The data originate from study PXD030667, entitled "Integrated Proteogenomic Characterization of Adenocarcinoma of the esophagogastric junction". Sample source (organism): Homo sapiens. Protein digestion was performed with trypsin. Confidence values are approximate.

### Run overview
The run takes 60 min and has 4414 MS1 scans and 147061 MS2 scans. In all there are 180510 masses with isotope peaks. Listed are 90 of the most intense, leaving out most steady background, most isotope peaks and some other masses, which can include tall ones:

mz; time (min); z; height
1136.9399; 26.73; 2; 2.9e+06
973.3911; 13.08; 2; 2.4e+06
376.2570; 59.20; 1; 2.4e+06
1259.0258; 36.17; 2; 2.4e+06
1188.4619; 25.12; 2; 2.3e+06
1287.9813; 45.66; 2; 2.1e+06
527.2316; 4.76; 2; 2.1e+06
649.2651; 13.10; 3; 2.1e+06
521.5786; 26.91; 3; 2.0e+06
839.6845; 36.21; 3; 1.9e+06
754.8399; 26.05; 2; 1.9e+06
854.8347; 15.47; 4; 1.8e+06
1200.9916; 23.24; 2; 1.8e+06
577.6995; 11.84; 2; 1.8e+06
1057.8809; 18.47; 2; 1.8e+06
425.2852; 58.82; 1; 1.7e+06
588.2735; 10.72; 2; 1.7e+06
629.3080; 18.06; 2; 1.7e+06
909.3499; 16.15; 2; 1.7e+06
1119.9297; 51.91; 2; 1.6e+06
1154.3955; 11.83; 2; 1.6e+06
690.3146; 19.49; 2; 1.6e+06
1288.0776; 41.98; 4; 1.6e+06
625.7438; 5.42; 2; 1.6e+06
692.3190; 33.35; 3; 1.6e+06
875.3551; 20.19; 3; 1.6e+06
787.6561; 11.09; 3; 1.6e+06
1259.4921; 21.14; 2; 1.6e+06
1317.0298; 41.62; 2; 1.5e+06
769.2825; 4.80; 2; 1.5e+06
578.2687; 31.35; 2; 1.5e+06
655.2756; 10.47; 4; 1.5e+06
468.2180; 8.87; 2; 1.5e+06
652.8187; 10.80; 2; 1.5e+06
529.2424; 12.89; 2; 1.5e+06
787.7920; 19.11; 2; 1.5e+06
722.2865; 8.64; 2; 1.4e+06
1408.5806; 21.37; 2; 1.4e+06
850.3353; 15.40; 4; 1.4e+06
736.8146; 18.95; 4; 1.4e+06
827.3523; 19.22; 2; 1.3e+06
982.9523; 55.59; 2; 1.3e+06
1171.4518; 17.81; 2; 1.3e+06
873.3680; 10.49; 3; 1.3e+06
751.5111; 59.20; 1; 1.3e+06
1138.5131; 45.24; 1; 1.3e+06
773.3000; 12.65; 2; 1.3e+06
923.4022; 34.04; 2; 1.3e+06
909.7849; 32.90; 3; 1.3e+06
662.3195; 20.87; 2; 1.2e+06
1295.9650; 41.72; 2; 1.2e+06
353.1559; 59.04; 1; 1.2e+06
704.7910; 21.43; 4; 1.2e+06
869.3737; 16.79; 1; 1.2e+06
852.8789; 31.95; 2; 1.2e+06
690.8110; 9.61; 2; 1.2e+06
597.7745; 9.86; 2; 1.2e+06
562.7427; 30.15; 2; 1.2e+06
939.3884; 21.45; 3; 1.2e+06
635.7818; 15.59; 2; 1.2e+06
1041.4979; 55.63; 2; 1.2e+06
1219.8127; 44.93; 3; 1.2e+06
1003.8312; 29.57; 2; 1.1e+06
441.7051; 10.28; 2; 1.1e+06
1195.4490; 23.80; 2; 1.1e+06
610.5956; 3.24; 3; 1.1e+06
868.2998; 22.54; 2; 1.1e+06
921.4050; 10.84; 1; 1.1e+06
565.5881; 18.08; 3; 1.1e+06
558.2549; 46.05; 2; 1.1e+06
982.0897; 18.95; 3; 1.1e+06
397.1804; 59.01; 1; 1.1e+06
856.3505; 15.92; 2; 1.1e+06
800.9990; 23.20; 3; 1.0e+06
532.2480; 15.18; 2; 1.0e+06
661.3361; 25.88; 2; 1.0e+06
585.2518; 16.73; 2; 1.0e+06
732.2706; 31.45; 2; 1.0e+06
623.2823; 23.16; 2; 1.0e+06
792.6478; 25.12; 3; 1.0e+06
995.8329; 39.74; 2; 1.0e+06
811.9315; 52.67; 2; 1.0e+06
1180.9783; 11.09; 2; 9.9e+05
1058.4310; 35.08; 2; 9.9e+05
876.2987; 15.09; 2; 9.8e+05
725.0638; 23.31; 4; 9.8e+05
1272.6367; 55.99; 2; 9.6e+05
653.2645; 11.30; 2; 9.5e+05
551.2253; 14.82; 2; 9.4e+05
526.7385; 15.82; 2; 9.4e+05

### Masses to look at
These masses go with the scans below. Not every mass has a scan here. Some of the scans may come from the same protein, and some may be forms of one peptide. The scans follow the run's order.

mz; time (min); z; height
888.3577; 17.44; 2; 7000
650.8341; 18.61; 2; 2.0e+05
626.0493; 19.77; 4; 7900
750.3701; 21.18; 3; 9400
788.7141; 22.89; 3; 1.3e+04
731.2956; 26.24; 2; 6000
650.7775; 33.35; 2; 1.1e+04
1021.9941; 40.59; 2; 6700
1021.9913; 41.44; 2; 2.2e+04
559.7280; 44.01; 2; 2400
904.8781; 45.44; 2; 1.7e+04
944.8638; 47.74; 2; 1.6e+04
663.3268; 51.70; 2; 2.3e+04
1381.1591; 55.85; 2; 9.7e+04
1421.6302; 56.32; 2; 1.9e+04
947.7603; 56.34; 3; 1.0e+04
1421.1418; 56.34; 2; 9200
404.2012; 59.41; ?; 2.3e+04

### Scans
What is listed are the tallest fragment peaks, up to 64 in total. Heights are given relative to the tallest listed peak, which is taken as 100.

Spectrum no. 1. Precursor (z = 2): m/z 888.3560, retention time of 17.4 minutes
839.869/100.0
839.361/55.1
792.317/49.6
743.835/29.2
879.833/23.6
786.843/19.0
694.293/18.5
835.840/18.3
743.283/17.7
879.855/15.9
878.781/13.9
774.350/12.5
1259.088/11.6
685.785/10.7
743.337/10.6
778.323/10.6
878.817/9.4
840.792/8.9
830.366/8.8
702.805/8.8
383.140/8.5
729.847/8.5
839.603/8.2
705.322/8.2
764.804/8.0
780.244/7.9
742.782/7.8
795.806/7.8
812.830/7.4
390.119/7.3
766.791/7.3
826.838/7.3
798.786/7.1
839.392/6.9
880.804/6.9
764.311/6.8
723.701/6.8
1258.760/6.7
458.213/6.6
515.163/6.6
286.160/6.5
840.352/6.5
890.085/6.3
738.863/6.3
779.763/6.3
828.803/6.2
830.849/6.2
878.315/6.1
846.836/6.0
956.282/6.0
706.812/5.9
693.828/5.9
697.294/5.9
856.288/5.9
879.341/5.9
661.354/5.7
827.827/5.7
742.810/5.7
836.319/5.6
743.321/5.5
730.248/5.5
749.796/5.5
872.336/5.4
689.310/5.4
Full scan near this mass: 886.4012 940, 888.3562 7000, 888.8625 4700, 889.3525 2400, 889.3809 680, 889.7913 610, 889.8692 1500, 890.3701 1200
Leading candidate: SKS[Phospho]PPKS[Phospho]PEEEGAVSS
Probability: 60%
Competing matches: S[Phospho]KSPPKS[Phospho]PEEEGAVSS, probability 30%; none of these, probability 10%
Same sequence; the site is what is uncertain.
From: Serine/arginine-rich splicing factor 2 (SRSF2, Q01130)
Peak identities under the best match:
383.140: b3
697.294: y13^2+
705.322: b6
742.782: b13^2+
743.337: b14-98^2+
774.350: b7-98
786.843: b15-98^2+
792.317: b14^2+
826.838: b15-18^2+
835.840: b15^2+
836.319: y15-17^2+
839.361: parent-98^2+
839.869: parent-98^2+ 13C
872.336: b7
879.341: parent-18^2+
879.855: parent-17^2+

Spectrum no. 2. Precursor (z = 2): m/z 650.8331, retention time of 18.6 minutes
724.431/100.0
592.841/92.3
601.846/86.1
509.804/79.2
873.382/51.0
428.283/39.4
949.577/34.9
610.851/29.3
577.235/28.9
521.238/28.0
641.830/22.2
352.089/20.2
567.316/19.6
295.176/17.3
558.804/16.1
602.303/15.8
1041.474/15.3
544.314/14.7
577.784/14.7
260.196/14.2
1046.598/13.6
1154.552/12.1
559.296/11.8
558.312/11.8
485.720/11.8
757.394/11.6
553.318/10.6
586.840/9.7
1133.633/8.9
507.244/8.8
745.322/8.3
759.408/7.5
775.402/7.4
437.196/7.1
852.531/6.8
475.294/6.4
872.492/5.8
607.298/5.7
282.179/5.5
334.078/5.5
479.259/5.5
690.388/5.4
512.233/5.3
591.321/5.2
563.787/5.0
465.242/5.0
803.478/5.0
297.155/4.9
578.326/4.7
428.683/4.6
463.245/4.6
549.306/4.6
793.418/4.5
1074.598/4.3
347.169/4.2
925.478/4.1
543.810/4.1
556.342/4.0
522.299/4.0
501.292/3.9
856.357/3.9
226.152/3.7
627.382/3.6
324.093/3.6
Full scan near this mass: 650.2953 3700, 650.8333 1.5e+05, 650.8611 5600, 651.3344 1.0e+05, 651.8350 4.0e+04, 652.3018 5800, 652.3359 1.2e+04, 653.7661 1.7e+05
Leading candidate: PSS[Phospho]PKPAQPALK
Probability: 98%
From: Epidermal growth factor receptor kinase substrate 8-like protein 3 (EPS8L3, Q8TE67)
Peak identities:
226.152: int PK
260.196: y2
282.179: int PAL
297.155: int PAQ
324.093: a3
334.078: b3-18
352.089: b3
428.283: y4
428.683: b8-17^2+
437.196: b8^2+
465.242: int PAQPA
475.294: y9^2+
479.259: b5-98
485.720: b9^2+
509.804: y10-98^2+
512.233: b10-18^2+
521.238: b10^2+
522.299: int PKPAQ
553.318: y11-98^2+
556.342: y5
577.235: b5
577.784: b11^2+
578.326: int PAQPAL
601.846: parent-98^2+
602.303: y11^2+
627.382: y6
641.830: parent-18^2+
724.431: y7
745.322: b7
775.402: b8-98
852.531: y8
856.357: b8-17
873.382: b8
949.577: y9
1041.474: b10
1154.552: b11

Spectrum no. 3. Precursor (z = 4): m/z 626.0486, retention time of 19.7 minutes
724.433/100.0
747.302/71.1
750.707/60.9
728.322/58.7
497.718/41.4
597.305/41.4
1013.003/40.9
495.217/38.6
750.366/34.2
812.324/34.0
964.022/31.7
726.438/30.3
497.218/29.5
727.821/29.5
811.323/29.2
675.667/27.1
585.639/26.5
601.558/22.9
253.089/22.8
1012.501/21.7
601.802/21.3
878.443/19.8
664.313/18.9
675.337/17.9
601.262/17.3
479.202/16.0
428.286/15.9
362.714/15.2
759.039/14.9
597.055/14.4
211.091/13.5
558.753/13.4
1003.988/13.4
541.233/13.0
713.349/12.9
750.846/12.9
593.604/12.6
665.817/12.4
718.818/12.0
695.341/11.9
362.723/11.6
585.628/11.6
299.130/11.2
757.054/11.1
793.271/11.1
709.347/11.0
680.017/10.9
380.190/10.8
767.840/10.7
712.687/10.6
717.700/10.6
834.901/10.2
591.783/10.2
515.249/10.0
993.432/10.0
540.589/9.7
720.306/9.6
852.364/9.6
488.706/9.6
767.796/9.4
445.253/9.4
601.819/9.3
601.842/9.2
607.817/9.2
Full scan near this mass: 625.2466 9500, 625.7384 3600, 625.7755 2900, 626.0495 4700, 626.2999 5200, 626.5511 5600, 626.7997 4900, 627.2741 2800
Leading candidate: no reliable match

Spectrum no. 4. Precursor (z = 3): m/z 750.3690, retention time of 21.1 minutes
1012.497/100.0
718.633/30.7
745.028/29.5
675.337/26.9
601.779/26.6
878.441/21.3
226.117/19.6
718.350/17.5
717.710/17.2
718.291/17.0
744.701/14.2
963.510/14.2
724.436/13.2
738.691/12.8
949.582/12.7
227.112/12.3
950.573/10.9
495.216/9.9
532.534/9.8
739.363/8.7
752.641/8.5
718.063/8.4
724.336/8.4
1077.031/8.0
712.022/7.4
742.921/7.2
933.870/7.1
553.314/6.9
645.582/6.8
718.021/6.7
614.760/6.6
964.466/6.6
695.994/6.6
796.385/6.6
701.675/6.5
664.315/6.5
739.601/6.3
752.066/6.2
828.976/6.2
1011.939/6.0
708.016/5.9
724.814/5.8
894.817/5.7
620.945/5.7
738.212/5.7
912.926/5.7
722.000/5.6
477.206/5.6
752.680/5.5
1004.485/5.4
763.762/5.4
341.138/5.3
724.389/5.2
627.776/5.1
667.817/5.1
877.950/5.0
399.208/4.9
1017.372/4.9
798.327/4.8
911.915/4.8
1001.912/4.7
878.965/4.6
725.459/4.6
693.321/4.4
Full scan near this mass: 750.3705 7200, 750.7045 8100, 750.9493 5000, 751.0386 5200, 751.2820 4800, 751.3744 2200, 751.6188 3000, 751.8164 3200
Leading candidate: PQPGDPNSRPSS[Phospho]PKPAQPALK
Probability: 75%
Competing matches: PQPGDPNSRPS[Phospho]SPKPAQPALK, probability 10%; PQPGDPNS[Phospho]RPSSPKPAQPALK, probability 10%
Same sequence; the site is what is uncertain.
From: Epidermal growth factor receptor kinase substrate 8-like protein 3 (EPS8L3, Q8TE67)
Peak identities under the best match:
226.117: b2
477.206: b5-18
495.216: b5
553.314: y11-98^2+
601.779: b12-98^2+
675.337: y19^3+
717.710: parent-98^3+
718.021: y20^3+
724.436: y7
744.701: parent-17^3+
877.950: y16^2+
949.582: y9
963.510: y19-98^2+
1012.497: y19^2+

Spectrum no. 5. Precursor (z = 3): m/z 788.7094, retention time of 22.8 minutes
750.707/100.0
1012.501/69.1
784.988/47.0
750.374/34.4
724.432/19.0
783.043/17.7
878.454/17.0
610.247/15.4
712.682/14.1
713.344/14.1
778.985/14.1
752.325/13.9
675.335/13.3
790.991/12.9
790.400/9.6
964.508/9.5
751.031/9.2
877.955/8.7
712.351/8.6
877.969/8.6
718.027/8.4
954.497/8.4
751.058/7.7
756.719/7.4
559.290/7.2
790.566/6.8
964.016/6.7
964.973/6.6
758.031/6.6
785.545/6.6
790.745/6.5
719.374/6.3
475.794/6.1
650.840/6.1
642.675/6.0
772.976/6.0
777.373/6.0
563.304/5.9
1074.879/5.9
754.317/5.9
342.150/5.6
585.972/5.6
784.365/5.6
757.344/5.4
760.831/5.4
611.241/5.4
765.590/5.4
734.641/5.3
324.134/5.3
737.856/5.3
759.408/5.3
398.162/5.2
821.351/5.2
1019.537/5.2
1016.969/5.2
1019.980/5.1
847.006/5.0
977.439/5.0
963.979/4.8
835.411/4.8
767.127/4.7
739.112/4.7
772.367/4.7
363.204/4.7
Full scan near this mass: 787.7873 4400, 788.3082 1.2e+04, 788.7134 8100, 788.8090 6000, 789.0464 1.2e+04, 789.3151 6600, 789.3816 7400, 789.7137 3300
Leading candidate: DPQPGDPNSRPSS[Phospho]PKPAQPALK
Probability: 55%
Competing matches: DPQPGDPNSRPS[Phospho]SPKPAQPALK, probability 10%; none of these, probability 35%
Same sequence; the site is what is uncertain.
From: Epidermal growth factor receptor kinase substrate 8-like protein 3 (EPS8L3, Q8TE67), if the peptide is right
Peak identities under the best match:
610.247: b6
650.840: y12^2+
675.335: y19^3+
718.027: y20^3+
724.432: y7
750.374: y21^3+
783.043: parent-17^3+
821.351: b8
877.955: y16^2+
878.454: y16^2+ 13C
963.979: y18^2+
1012.501: y19^2+

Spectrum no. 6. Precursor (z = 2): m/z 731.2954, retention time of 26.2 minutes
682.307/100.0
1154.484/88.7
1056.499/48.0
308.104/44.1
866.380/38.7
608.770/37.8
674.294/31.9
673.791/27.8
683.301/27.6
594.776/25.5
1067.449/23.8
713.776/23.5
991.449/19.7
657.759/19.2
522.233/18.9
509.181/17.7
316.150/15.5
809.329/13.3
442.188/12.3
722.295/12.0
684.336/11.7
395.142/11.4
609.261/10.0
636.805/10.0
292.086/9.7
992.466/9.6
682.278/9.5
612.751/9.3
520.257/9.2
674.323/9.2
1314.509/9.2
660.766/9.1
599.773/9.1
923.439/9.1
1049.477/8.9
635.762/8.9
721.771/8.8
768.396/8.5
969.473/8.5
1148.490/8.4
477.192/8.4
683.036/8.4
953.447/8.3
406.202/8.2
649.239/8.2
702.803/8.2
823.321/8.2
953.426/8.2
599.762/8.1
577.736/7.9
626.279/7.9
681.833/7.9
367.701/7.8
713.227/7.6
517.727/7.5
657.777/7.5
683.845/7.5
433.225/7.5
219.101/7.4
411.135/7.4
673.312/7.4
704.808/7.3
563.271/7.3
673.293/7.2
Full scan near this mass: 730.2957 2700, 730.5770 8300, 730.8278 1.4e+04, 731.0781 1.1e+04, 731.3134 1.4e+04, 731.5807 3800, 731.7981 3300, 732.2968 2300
Leading candidate: FC[Carbamidomethyl]SNSGRLS[Phospho]GPAE
Probability: 99%
From: Melanoma inhibitory activity protein 2 (MIA2, Q96PC5)
Peak identities:
219.101: y2
308.104: b2
316.150: y3
395.142: b3
442.188: y5-98
509.181: b4
577.736: y11^2+
608.770: b12-98^2+
649.239: y12-17^2+
657.759: y12^2+
657.777: b12^2+
682.307: parent-98^2+
722.295: parent-18^2+
768.396: y8-98
809.329: b7
866.380: y8
953.426: y9
969.473: y10-98
991.449: b9-98
1056.499: y11-98
1067.449: y10
1154.484: y11
1314.509: b12

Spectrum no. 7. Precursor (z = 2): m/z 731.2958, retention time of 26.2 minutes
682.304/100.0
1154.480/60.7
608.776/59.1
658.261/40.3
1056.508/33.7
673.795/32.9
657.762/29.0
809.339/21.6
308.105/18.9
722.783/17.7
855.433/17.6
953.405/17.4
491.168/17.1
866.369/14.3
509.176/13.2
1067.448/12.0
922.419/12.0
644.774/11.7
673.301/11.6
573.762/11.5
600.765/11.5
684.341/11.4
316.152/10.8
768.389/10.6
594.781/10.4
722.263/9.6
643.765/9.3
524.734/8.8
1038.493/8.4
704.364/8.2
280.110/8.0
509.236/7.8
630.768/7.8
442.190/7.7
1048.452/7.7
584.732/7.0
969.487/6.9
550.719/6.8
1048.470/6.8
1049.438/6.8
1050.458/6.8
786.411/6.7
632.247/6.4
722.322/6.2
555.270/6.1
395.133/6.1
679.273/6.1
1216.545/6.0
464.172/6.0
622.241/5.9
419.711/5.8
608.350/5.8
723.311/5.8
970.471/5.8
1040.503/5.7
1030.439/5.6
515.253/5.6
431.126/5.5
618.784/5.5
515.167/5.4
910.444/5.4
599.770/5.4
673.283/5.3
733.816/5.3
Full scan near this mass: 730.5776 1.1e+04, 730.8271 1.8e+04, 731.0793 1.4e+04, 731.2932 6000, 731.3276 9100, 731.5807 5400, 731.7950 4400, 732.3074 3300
Same precursor as scan 6 and at about the same time. Shared peaks include scan 6's b4, b7, b12^2+, y3, y8, y9, y10 and y11.
Leading candidate: FC[Carbamidomethyl]SNSGRLS[Phospho]GPAE
Probability: 99%
From: Melanoma inhibitory activity protein 2 (MIA2, Q96PC5)
Peak identities:
280.110: a2
308.105: b2
316.152: y3
395.133: b3
442.190: y5-98
491.168: b4-18
509.176: b4
524.734: b10-98^2+
555.270: y6-98
608.776: b12-98^2+
622.241: b11^2+
657.762: b12^2+
658.261: b12^2+ 13C
682.304: parent-98^2+
722.783: parent-17^2+
768.389: y8-98
809.339: b7
855.433: y9-98
866.369: y8
922.419: b8
953.405: y9
969.487: y10-98
1048.470: b10-98
1049.438: y10-18
1056.508: y11-98
1067.448: y10
1154.480: y11
1216.545: b12-98

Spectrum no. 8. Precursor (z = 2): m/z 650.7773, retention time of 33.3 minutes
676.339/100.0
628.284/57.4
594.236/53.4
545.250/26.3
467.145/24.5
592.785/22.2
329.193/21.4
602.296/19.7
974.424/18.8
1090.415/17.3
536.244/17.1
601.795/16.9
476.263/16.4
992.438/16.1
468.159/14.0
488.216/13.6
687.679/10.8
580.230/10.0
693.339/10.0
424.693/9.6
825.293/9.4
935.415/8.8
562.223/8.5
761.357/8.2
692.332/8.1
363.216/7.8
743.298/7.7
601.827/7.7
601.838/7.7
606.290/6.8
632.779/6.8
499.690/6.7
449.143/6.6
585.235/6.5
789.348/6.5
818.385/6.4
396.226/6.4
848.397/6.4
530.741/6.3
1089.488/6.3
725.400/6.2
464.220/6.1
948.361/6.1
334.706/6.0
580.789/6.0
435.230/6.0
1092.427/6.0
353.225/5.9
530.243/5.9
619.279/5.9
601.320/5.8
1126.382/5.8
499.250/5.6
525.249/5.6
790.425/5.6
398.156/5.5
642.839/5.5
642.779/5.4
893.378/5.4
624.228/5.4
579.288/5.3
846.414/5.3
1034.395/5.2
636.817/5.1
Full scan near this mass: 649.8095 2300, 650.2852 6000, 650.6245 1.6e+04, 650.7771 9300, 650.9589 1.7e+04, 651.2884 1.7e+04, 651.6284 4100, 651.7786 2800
Leading candidate: LPGSSS[Phospho]SEFPGR
Probability: 75%
Competing matches: LPGSS[Phospho]SSEFPGR, probability 20%
Same sequence; the site is what is uncertain.
From: Protein-glucosylgalactosylhydroxylysine glucosidase (PGGHG, Q32M88)
Peak identities under the best match:
329.193: y3
424.693: y8-98^2+
476.263: y4
545.250: y11-98^2+
585.235: y11-18^2+
594.236: y11^2+
601.795: parent-98^2+
602.296: parent-98^2+ 13C
692.332: y6
761.357: y7-98
825.293: b8
848.397: y8-98
935.415: y9-98
992.438: y10-98
1089.488: y11-98
1090.415: y10

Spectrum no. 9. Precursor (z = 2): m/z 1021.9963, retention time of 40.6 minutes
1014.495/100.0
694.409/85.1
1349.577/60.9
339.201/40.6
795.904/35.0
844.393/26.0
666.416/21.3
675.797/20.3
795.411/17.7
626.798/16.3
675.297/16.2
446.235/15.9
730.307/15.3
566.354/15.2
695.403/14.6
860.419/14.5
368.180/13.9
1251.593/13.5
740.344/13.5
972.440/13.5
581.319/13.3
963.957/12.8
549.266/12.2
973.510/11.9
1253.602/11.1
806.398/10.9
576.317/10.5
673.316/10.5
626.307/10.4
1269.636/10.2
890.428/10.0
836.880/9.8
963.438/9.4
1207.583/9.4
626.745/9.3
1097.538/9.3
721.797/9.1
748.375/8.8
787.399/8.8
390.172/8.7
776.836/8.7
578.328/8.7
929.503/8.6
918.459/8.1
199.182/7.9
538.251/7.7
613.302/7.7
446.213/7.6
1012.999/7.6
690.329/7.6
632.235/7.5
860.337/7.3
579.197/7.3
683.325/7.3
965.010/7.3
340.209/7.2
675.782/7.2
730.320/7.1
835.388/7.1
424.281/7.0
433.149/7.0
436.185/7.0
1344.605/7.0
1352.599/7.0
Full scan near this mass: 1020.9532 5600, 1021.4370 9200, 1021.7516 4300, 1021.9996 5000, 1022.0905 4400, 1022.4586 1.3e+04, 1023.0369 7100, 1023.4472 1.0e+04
Leading candidate: ILEPLQPGT[Phospho]PGTQGQSPSR
Probability: 90%
From: Epidermal growth factor receptor kinase substrate 8-like protein 3 (EPS8L3, Q8TE67)
Peak identities:
199.182: a2
339.201: int PLQ
433.149: int PGT[Phospho]P
446.235: y4
549.266: y11-98^2+
566.354: b5
613.302: y6-18
626.307: y13-98^2+
666.416: a6
675.297: y13^2+
675.797: y13^2+ 13C
690.329: y14-98^2+
694.409: b6
730.320: y14-18^2+
795.411: y16-98^2+
835.388: y16-18^2+
844.393: y16^2+
860.419: y8
1012.999: parent-18^2+
1014.495: y10
1097.538: y11-98
1251.593: y13-98
1349.577: y13

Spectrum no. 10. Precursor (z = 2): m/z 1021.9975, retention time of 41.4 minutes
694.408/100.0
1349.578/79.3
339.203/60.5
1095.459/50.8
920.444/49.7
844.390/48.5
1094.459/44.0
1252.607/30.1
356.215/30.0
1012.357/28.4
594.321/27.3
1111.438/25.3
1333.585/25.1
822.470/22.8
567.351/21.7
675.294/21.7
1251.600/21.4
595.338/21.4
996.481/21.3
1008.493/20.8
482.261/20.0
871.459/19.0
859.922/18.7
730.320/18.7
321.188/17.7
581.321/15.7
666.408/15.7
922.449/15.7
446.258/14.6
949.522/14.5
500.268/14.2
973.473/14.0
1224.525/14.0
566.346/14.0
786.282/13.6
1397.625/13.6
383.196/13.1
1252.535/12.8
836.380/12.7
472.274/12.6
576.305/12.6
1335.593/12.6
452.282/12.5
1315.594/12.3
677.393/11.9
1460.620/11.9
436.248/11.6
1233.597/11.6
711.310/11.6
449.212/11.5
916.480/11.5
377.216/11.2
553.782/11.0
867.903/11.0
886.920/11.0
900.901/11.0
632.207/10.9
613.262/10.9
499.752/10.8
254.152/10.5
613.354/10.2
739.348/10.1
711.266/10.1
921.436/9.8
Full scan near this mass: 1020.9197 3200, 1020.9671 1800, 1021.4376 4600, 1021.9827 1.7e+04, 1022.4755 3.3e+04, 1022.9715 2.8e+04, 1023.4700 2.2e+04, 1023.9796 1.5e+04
Leading candidate: ILEPLQPGTPGTQGQS[Phospho]PSR
Probability: 45%
Competing matches: ILEPLQPGTPGTQGQSPS[Phospho]R, probability 40%
Same sequence; the site is what is uncertain.
From: Epidermal growth factor receptor kinase substrate 8-like protein 3 (EPS8L3, Q8TE67)
Peak identities under the best match:
339.203: int PLQ
356.215: b3
566.346: b5
594.321: int PLQPGT
675.294: y13^2+
677.393: b6-17
694.408: b6
730.320: y14-18^2+
844.390: y16^2+
859.922: y17-98^2+
916.480: y18-98^2+
949.522: b9
996.481: y10-98
1094.459: y10
1095.459: y10 13C
1251.600: y13-98
1252.535: y12
1252.607: y13-98 13C
1349.578: y13
1460.620: y14-17

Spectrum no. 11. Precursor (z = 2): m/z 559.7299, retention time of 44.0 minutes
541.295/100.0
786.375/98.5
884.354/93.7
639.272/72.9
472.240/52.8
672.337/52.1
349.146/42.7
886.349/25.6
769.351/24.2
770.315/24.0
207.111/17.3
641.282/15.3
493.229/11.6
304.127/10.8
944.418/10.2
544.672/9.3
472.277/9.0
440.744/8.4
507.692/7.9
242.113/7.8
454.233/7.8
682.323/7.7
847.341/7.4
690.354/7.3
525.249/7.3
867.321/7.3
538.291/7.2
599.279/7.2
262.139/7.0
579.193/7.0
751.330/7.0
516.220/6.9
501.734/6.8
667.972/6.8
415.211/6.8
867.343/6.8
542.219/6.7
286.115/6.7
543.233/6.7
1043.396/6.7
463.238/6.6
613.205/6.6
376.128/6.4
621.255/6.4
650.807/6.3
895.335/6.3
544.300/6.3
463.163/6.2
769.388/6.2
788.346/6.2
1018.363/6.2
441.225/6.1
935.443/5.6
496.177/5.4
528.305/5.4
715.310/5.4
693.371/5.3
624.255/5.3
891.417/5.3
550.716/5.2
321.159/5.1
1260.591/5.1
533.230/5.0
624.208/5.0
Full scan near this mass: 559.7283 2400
Leading candidate: SFNMPS[Phospho]LDK
Probability: 99%
From: Melanoma inhibitory activity protein 2 (MIA2, Q96PC5) (or a close relative)
Peak identities:
207.111: a2
262.139: y2
321.159: a3
349.146: b3
463.163: b4-17
516.220: y8^2+
541.295: y5-98
542.219: y4
621.255: y5-18
639.272: y5
672.337: y6-98
770.315: y6
786.375: y7-98
867.321: y7-17
884.354: y7

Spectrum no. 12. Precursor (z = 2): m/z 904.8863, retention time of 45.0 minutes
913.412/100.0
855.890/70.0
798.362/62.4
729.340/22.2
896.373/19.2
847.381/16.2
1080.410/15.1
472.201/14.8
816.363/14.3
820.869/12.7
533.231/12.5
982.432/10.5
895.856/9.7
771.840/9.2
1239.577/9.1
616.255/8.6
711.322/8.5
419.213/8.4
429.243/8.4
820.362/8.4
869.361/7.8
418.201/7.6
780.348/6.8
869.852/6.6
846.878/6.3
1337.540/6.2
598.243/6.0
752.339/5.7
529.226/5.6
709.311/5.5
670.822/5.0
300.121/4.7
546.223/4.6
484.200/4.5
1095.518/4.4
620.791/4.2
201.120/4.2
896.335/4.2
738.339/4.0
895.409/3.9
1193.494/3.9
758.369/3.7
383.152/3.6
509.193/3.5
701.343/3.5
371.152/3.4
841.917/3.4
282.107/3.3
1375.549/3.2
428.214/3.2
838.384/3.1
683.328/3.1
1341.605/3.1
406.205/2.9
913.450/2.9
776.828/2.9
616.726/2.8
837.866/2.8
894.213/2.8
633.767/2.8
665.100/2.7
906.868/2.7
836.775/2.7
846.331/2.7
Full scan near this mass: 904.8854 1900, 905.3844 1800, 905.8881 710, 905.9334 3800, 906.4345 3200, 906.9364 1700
Leading candidate: APSDTGSLS[Phospho]PPWDQDR
Probability: 99%
From: Melanoma inhibitory activity protein 2 (MIA2, Q96PC5)
Peak identities:
282.107: int PSD-18
300.121: int PSD
371.152: b4
418.201: y3
472.201: b5
529.226: b6
533.231: y4
598.243: b7-18
616.255: b7
670.822: y12-98^2+
701.343: a8
711.322: b8-18
729.340: b8
771.840: y14-98^2+
798.362: b9-98
816.363: y6
820.362: y15-98^2+
820.869: y15-98^2+ 13C
855.890: parent-98^2+
869.361: y15^2+
895.409: b10-98
895.856: parent-18^2+
896.335: b9
896.373: parent-17^2+
913.412: y7
982.432: y8-98
1080.410: y8
1095.518: y9-98
1193.494: y9
1239.577: y11-98
1337.540: y11

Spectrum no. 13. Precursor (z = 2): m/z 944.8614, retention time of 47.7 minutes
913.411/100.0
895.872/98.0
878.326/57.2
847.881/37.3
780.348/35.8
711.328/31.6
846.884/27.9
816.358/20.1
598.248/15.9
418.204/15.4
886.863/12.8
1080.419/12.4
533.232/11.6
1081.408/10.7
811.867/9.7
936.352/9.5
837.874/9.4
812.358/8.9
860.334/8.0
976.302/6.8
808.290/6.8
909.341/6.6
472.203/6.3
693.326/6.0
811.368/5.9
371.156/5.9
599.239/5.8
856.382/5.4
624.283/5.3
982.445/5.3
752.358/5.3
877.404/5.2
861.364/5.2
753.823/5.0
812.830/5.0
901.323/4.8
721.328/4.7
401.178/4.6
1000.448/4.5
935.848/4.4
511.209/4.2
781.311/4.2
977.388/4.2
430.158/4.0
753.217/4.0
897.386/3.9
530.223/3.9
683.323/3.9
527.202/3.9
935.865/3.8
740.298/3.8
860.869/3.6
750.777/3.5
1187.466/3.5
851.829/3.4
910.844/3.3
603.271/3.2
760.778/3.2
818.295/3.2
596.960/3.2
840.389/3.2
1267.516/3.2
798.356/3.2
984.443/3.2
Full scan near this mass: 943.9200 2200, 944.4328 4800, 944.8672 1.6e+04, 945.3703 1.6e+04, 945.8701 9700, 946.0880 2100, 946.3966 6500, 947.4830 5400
Relative to scan 12, the neutral mass is about 79.95 Da heavier. Shared peaks include that scan's b4, b5, y3, y4, y6, y7 and y8. Shifted by that mass, divided by the ion's charge: scan 12's b9 to 976.302, y15^2+ to 909.341.
Leading candidate: APSDTGS[Phospho]LS[Phospho]PPWDQDR
Probability: 90%
Competing matches: APSDT[Phospho]GSLS[Phospho]PPWDQDR, probability 10%
Same sequence; the site is what is uncertain.
From: Melanoma inhibitory activity protein 2 (MIA2, Q96PC5)
Peak identities under the best match:
371.156: b4
401.178: y3-17
418.204: y3
472.203: b5
511.209: b6-18
533.232: y4
598.248: b7-98
711.328: b8-98
750.777: y12-18^2+
798.356: y6-18
808.290: y13-18^2+
816.358: y6
878.326: b9-98
895.872: parent-98^2+
909.341: y15^2+
913.411: y7
935.848: parent-18^2+
936.352: parent-17^2+
976.302: b9
982.445: y8-98
1080.419: y8

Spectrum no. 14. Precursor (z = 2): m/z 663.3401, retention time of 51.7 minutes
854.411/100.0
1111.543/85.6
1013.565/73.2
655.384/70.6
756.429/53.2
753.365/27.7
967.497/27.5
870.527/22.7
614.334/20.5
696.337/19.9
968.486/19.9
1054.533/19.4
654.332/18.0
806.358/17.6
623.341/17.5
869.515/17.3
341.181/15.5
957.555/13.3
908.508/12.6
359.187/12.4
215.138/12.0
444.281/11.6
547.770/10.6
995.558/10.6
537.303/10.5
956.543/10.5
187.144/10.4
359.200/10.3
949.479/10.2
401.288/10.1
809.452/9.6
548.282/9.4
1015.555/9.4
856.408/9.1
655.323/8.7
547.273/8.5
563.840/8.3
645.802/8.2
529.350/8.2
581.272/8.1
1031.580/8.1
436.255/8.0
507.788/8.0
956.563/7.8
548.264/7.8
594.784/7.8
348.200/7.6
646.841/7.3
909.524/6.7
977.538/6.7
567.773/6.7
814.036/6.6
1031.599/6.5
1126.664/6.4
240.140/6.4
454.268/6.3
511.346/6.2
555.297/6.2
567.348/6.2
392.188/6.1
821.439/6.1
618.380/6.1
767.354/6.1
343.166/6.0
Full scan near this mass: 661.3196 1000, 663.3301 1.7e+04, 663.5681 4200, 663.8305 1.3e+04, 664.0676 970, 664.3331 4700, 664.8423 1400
Leading candidate: TLGSLTGS[Phospho]QLLR
Probability: 99%
From: Epidermal growth factor receptor kinase substrate 8-like protein 3 (EPS8L3, Q8TE67)
Peak identities:
187.144: a2
215.138: b2
341.181: b4-18
359.187: b4
401.288: y3
454.268: b5-18
529.350: y4
547.273: y10-18^2+
547.770: y10-17^2+
563.840: y11-98^2+
654.332: parent-18^2+
655.384: y6-98
696.337: y5
753.365: y6
756.429: y7-98
854.411: y7
869.515: y8-98
949.479: y8-18
956.543: y9-98
967.497: y8
1013.565: y10-98
1054.533: y9
1111.543: y10
1126.664: y11-98

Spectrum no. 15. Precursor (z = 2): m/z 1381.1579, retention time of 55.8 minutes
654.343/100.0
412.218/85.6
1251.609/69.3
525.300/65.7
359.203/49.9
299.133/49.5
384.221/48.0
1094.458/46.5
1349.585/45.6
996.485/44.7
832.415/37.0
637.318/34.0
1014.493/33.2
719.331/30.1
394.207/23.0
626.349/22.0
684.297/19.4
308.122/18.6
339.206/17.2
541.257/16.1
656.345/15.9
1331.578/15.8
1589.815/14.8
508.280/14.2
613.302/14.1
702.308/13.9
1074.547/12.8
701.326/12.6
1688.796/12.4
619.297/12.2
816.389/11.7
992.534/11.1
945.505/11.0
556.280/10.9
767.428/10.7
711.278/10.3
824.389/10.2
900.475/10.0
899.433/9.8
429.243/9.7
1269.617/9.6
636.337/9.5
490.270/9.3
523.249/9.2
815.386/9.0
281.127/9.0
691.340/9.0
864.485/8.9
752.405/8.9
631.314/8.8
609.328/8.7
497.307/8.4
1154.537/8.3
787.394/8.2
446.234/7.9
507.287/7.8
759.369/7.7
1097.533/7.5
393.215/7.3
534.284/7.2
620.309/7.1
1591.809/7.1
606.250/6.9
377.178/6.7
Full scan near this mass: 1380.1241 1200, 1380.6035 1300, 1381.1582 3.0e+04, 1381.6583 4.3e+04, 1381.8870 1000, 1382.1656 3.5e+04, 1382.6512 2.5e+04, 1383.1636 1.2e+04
Leading candidate: SGYIPSNILEPLQPGTPGTQGQS[Phospho]PSR
Probability: 80%
Competing matches: SGYIPSNILEPLQPGTPGT[Phospho]QGQSPSR, probability 15%
Same sequence; the site is what is uncertain.
From: Epidermal growth factor receptor kinase substrate 8-like protein 3 (EPS8L3, Q8TE67)
Peak identities under the best match:
299.133: int PSN
308.122: b3
359.203: y3
412.218: int IPSN
525.300: int PSNIL
556.280: y5-98
613.302: y6-98
654.343: int PSNILE
691.340: a7
701.326: b7-18
702.308: b7-17
711.278: y6
719.331: b7
815.386: b8-17
832.415: b8
899.433: y9-98
945.505: b9
996.485: y10-98
1074.547: b10
1094.458: y10
1097.533: y11-98
1154.537: y12-98
1251.609: y13-98
1331.578: y13-18
1349.585: y13
1589.815: y16-98

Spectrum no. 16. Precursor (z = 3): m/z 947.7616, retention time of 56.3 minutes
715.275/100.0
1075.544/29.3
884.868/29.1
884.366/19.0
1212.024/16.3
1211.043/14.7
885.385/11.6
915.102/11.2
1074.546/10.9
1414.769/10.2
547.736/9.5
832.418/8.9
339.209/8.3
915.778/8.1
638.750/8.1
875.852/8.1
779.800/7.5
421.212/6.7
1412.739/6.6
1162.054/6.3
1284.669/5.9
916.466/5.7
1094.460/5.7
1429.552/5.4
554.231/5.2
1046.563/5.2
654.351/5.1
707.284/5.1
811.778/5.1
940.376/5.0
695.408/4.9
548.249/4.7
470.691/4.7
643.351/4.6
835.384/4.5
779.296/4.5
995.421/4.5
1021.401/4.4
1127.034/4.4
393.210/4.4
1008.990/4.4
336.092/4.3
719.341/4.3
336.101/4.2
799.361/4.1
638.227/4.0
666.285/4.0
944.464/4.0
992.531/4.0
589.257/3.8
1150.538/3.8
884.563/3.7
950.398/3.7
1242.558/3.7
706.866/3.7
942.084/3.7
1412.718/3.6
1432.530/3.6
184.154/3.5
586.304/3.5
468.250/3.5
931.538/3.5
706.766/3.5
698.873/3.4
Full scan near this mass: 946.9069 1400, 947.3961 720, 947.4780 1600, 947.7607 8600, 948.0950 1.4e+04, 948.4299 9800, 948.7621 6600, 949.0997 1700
Leading candidate: SGYIPSNILEPLQPGT[Phospho]PGTQGQS[Phospho]PSR
Probability: 60%
Competing matches: SGYIPSNILEPLQPGT[Phospho]PGTQGQSPS[Phospho]R, probability 25%; none of these, probability 15%
Same sequence; the site is what is uncertain.
From: Epidermal growth factor receptor kinase substrate 8-like protein 3 (EPS8L3, Q8TE67)
Peak identities under the best match:
336.092: int PGT[Phospho]
393.210: a4
421.212: b4
470.691: y8^2+
547.736: y10^2+
589.257: y11-98^2+
666.285: y13-98^2+
706.766: y13-17^2+
715.275: y13^2+
719.341: b7
779.296: y14^2+
779.800: y14^2+ 13C
832.418: b8
835.384: y16-98^2+
875.852: y16-17^2+
884.366: y16^2+
884.868: y16^2+ 13C
915.102: parent-98^3+
940.376: y8
942.084: parent-17^3+
1074.546: b10
1094.460: y10
1162.054: y22-98^2+
1211.043: y22^2+
1284.669: b12
1412.739: b13
1429.552: y13

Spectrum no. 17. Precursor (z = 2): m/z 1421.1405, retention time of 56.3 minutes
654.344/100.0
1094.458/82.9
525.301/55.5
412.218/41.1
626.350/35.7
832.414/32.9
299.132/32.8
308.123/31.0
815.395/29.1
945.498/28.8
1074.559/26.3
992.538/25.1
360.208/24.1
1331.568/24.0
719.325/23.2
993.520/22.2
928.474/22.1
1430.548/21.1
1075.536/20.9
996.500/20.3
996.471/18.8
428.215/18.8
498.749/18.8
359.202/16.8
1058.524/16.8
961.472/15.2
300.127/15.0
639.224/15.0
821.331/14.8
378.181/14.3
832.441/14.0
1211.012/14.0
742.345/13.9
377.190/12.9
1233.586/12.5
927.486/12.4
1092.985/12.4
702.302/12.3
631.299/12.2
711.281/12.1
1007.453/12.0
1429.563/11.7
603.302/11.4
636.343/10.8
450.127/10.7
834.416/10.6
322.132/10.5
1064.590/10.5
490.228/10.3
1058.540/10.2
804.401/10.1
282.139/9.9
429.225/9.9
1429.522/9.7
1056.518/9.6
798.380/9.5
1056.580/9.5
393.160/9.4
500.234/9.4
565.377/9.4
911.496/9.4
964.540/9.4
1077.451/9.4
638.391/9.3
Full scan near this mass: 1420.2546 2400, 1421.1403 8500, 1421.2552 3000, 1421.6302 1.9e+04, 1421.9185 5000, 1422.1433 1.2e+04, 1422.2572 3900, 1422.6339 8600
Leading candidate: SGYIPSNILEPLQPGT[Phospho]PGTQGQS[Phospho]PSR
Probability: 90%
From: Epidermal growth factor receptor kinase substrate 8-like protein 3 (EPS8L3, Q8TE67)
Peak identities:
299.132: int PSN
308.123: b3
359.202: y3
412.218: int IPSN
525.301: int PSNIL
654.344: int PSNILE
702.302: b7-17
711.281: y6
719.325: b7
815.395: b8-17
821.331: y7-18
832.414: b8
927.486: b9-18
928.474: b9-17
945.498: b9
1056.518: b10-18
1074.559: b10
1094.458: y10
1331.568: y13-98
1429.563: y13

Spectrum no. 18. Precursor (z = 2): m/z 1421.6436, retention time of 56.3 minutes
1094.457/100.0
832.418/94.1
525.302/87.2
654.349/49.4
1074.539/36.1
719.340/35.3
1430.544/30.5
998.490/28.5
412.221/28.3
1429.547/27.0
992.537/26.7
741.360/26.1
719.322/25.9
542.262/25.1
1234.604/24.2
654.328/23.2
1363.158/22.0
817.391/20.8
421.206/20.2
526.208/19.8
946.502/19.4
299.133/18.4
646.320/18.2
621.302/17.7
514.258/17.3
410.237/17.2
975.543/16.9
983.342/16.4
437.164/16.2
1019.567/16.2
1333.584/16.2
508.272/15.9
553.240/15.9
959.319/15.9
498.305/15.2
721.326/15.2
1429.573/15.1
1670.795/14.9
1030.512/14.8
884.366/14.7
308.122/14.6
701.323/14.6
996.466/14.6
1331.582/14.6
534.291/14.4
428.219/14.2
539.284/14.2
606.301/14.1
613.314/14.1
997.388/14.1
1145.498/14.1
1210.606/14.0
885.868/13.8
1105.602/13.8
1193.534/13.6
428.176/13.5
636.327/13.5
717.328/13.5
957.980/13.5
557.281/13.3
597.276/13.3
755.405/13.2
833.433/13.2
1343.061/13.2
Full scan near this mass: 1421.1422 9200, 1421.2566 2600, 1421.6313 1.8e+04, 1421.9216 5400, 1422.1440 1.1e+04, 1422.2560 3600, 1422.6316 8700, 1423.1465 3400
Leading candidate: SGYIPSNILEPLQPGT[Phospho]PGTQGQS[Phospho]PSR via the M+1 peak
Probability: 50%
Competing matches: SGYIPSNILEPLQPGT[Phospho]PGTQGQSPS[Phospho]R via the M+1 peak, probability 40%
Same sequence; the site is what is uncertain.
From: Epidermal growth factor receptor kinase substrate 8-like protein 3 (EPS8L3, Q8TE67)
Peak identities under the best match:
299.133: int PSN
308.122: b3
421.206: b4
428.219: y4-98
525.302: int PSNIL
526.208: y4
701.323: b7-18
719.340: b7
741.360: y7-98
832.418: b8
884.366: y16^2+
996.466: y10-98
1074.539: b10
1094.457: y10
1331.582: y13-98
1429.547: y13
1430.544: y13 13C

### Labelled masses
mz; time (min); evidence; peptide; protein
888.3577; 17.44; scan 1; SKS[Phospho]PPKS[Phospho]PEEEGAVSS (site uncertain); SRSF2
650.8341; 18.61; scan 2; PSS[Phospho]PKPAQPALK; EPS8L3
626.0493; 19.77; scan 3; unknown; -
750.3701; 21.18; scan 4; PQPGDPNSRPSS[Phospho]PKPAQPALK (site uncertain); EPS8L3
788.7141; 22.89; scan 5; DPQPGDPNSRPSS[Phospho]PKPAQPALK (uncertain); EPS8L3, if the peptide is right
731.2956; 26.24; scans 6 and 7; FC[Carbamidomethyl]SNSGRLS[Phospho]GPAE; MIA2
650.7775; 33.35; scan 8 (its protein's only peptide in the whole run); LPGSSS[Phospho]SEFPGR (site uncertain); PGGHG (rests on one peptide)
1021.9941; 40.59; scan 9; ILEPLQPGT[Phospho]PGTQGQSPSR; EPS8L3
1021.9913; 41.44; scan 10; ILEPLQPGTPGTQGQS[Phospho]PSR (site uncertain); EPS8L3
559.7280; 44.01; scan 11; SFNMPS[Phospho]LDK; MIA2 (or a close relative)
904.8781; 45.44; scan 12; APSDTGSLS[Phospho]PPWDQDR; MIA2
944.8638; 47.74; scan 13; APSDTGS[Phospho]LS[Phospho]PPWDQDR (site uncertain); MIA2
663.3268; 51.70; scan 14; TLGSLTGS[Phospho]QLLR; EPS8L3
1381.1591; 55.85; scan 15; SGYIPSNILEPLQPGTPGTQGQS[Phospho]PSR (site uncertain); EPS8L3
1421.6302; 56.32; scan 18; SGYIPSNILEPLQPGT[Phospho]PGTQGQS[Phospho]PSR via the M+1 peak (site uncertain); EPS8L3
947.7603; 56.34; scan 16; SGYIPSNILEPLQPGT[Phospho]PGTQGQS[Phospho]PSR (site uncertain); EPS8L3
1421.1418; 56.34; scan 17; SGYIPSNILEPLQPGT[Phospho]PGTQGQS[Phospho]PSR; EPS8L3
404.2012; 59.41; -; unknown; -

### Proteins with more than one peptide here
- Scans 2, 4, 9, 10, 14, 15, 16, 17 and 18: 5 peptides of Epidermal growth factor receptor kinase substrate 8-like protein 3 (EPS8L3, Q8TE67). These scans cover residues 434-454, 496-521 and 550-561 of its 593 residues. Scan 5 may belong here too.
- Scans 6, 7, 11, 12 and 13: 3 peptides of Melanoma inhibitory activity protein 2 (MIA2, Q96PC5). These scans cover residues 1196-1211, 1235-1247 and 1250-1258 of its 1412 residues. 1 of the peptides could also come from a close relative.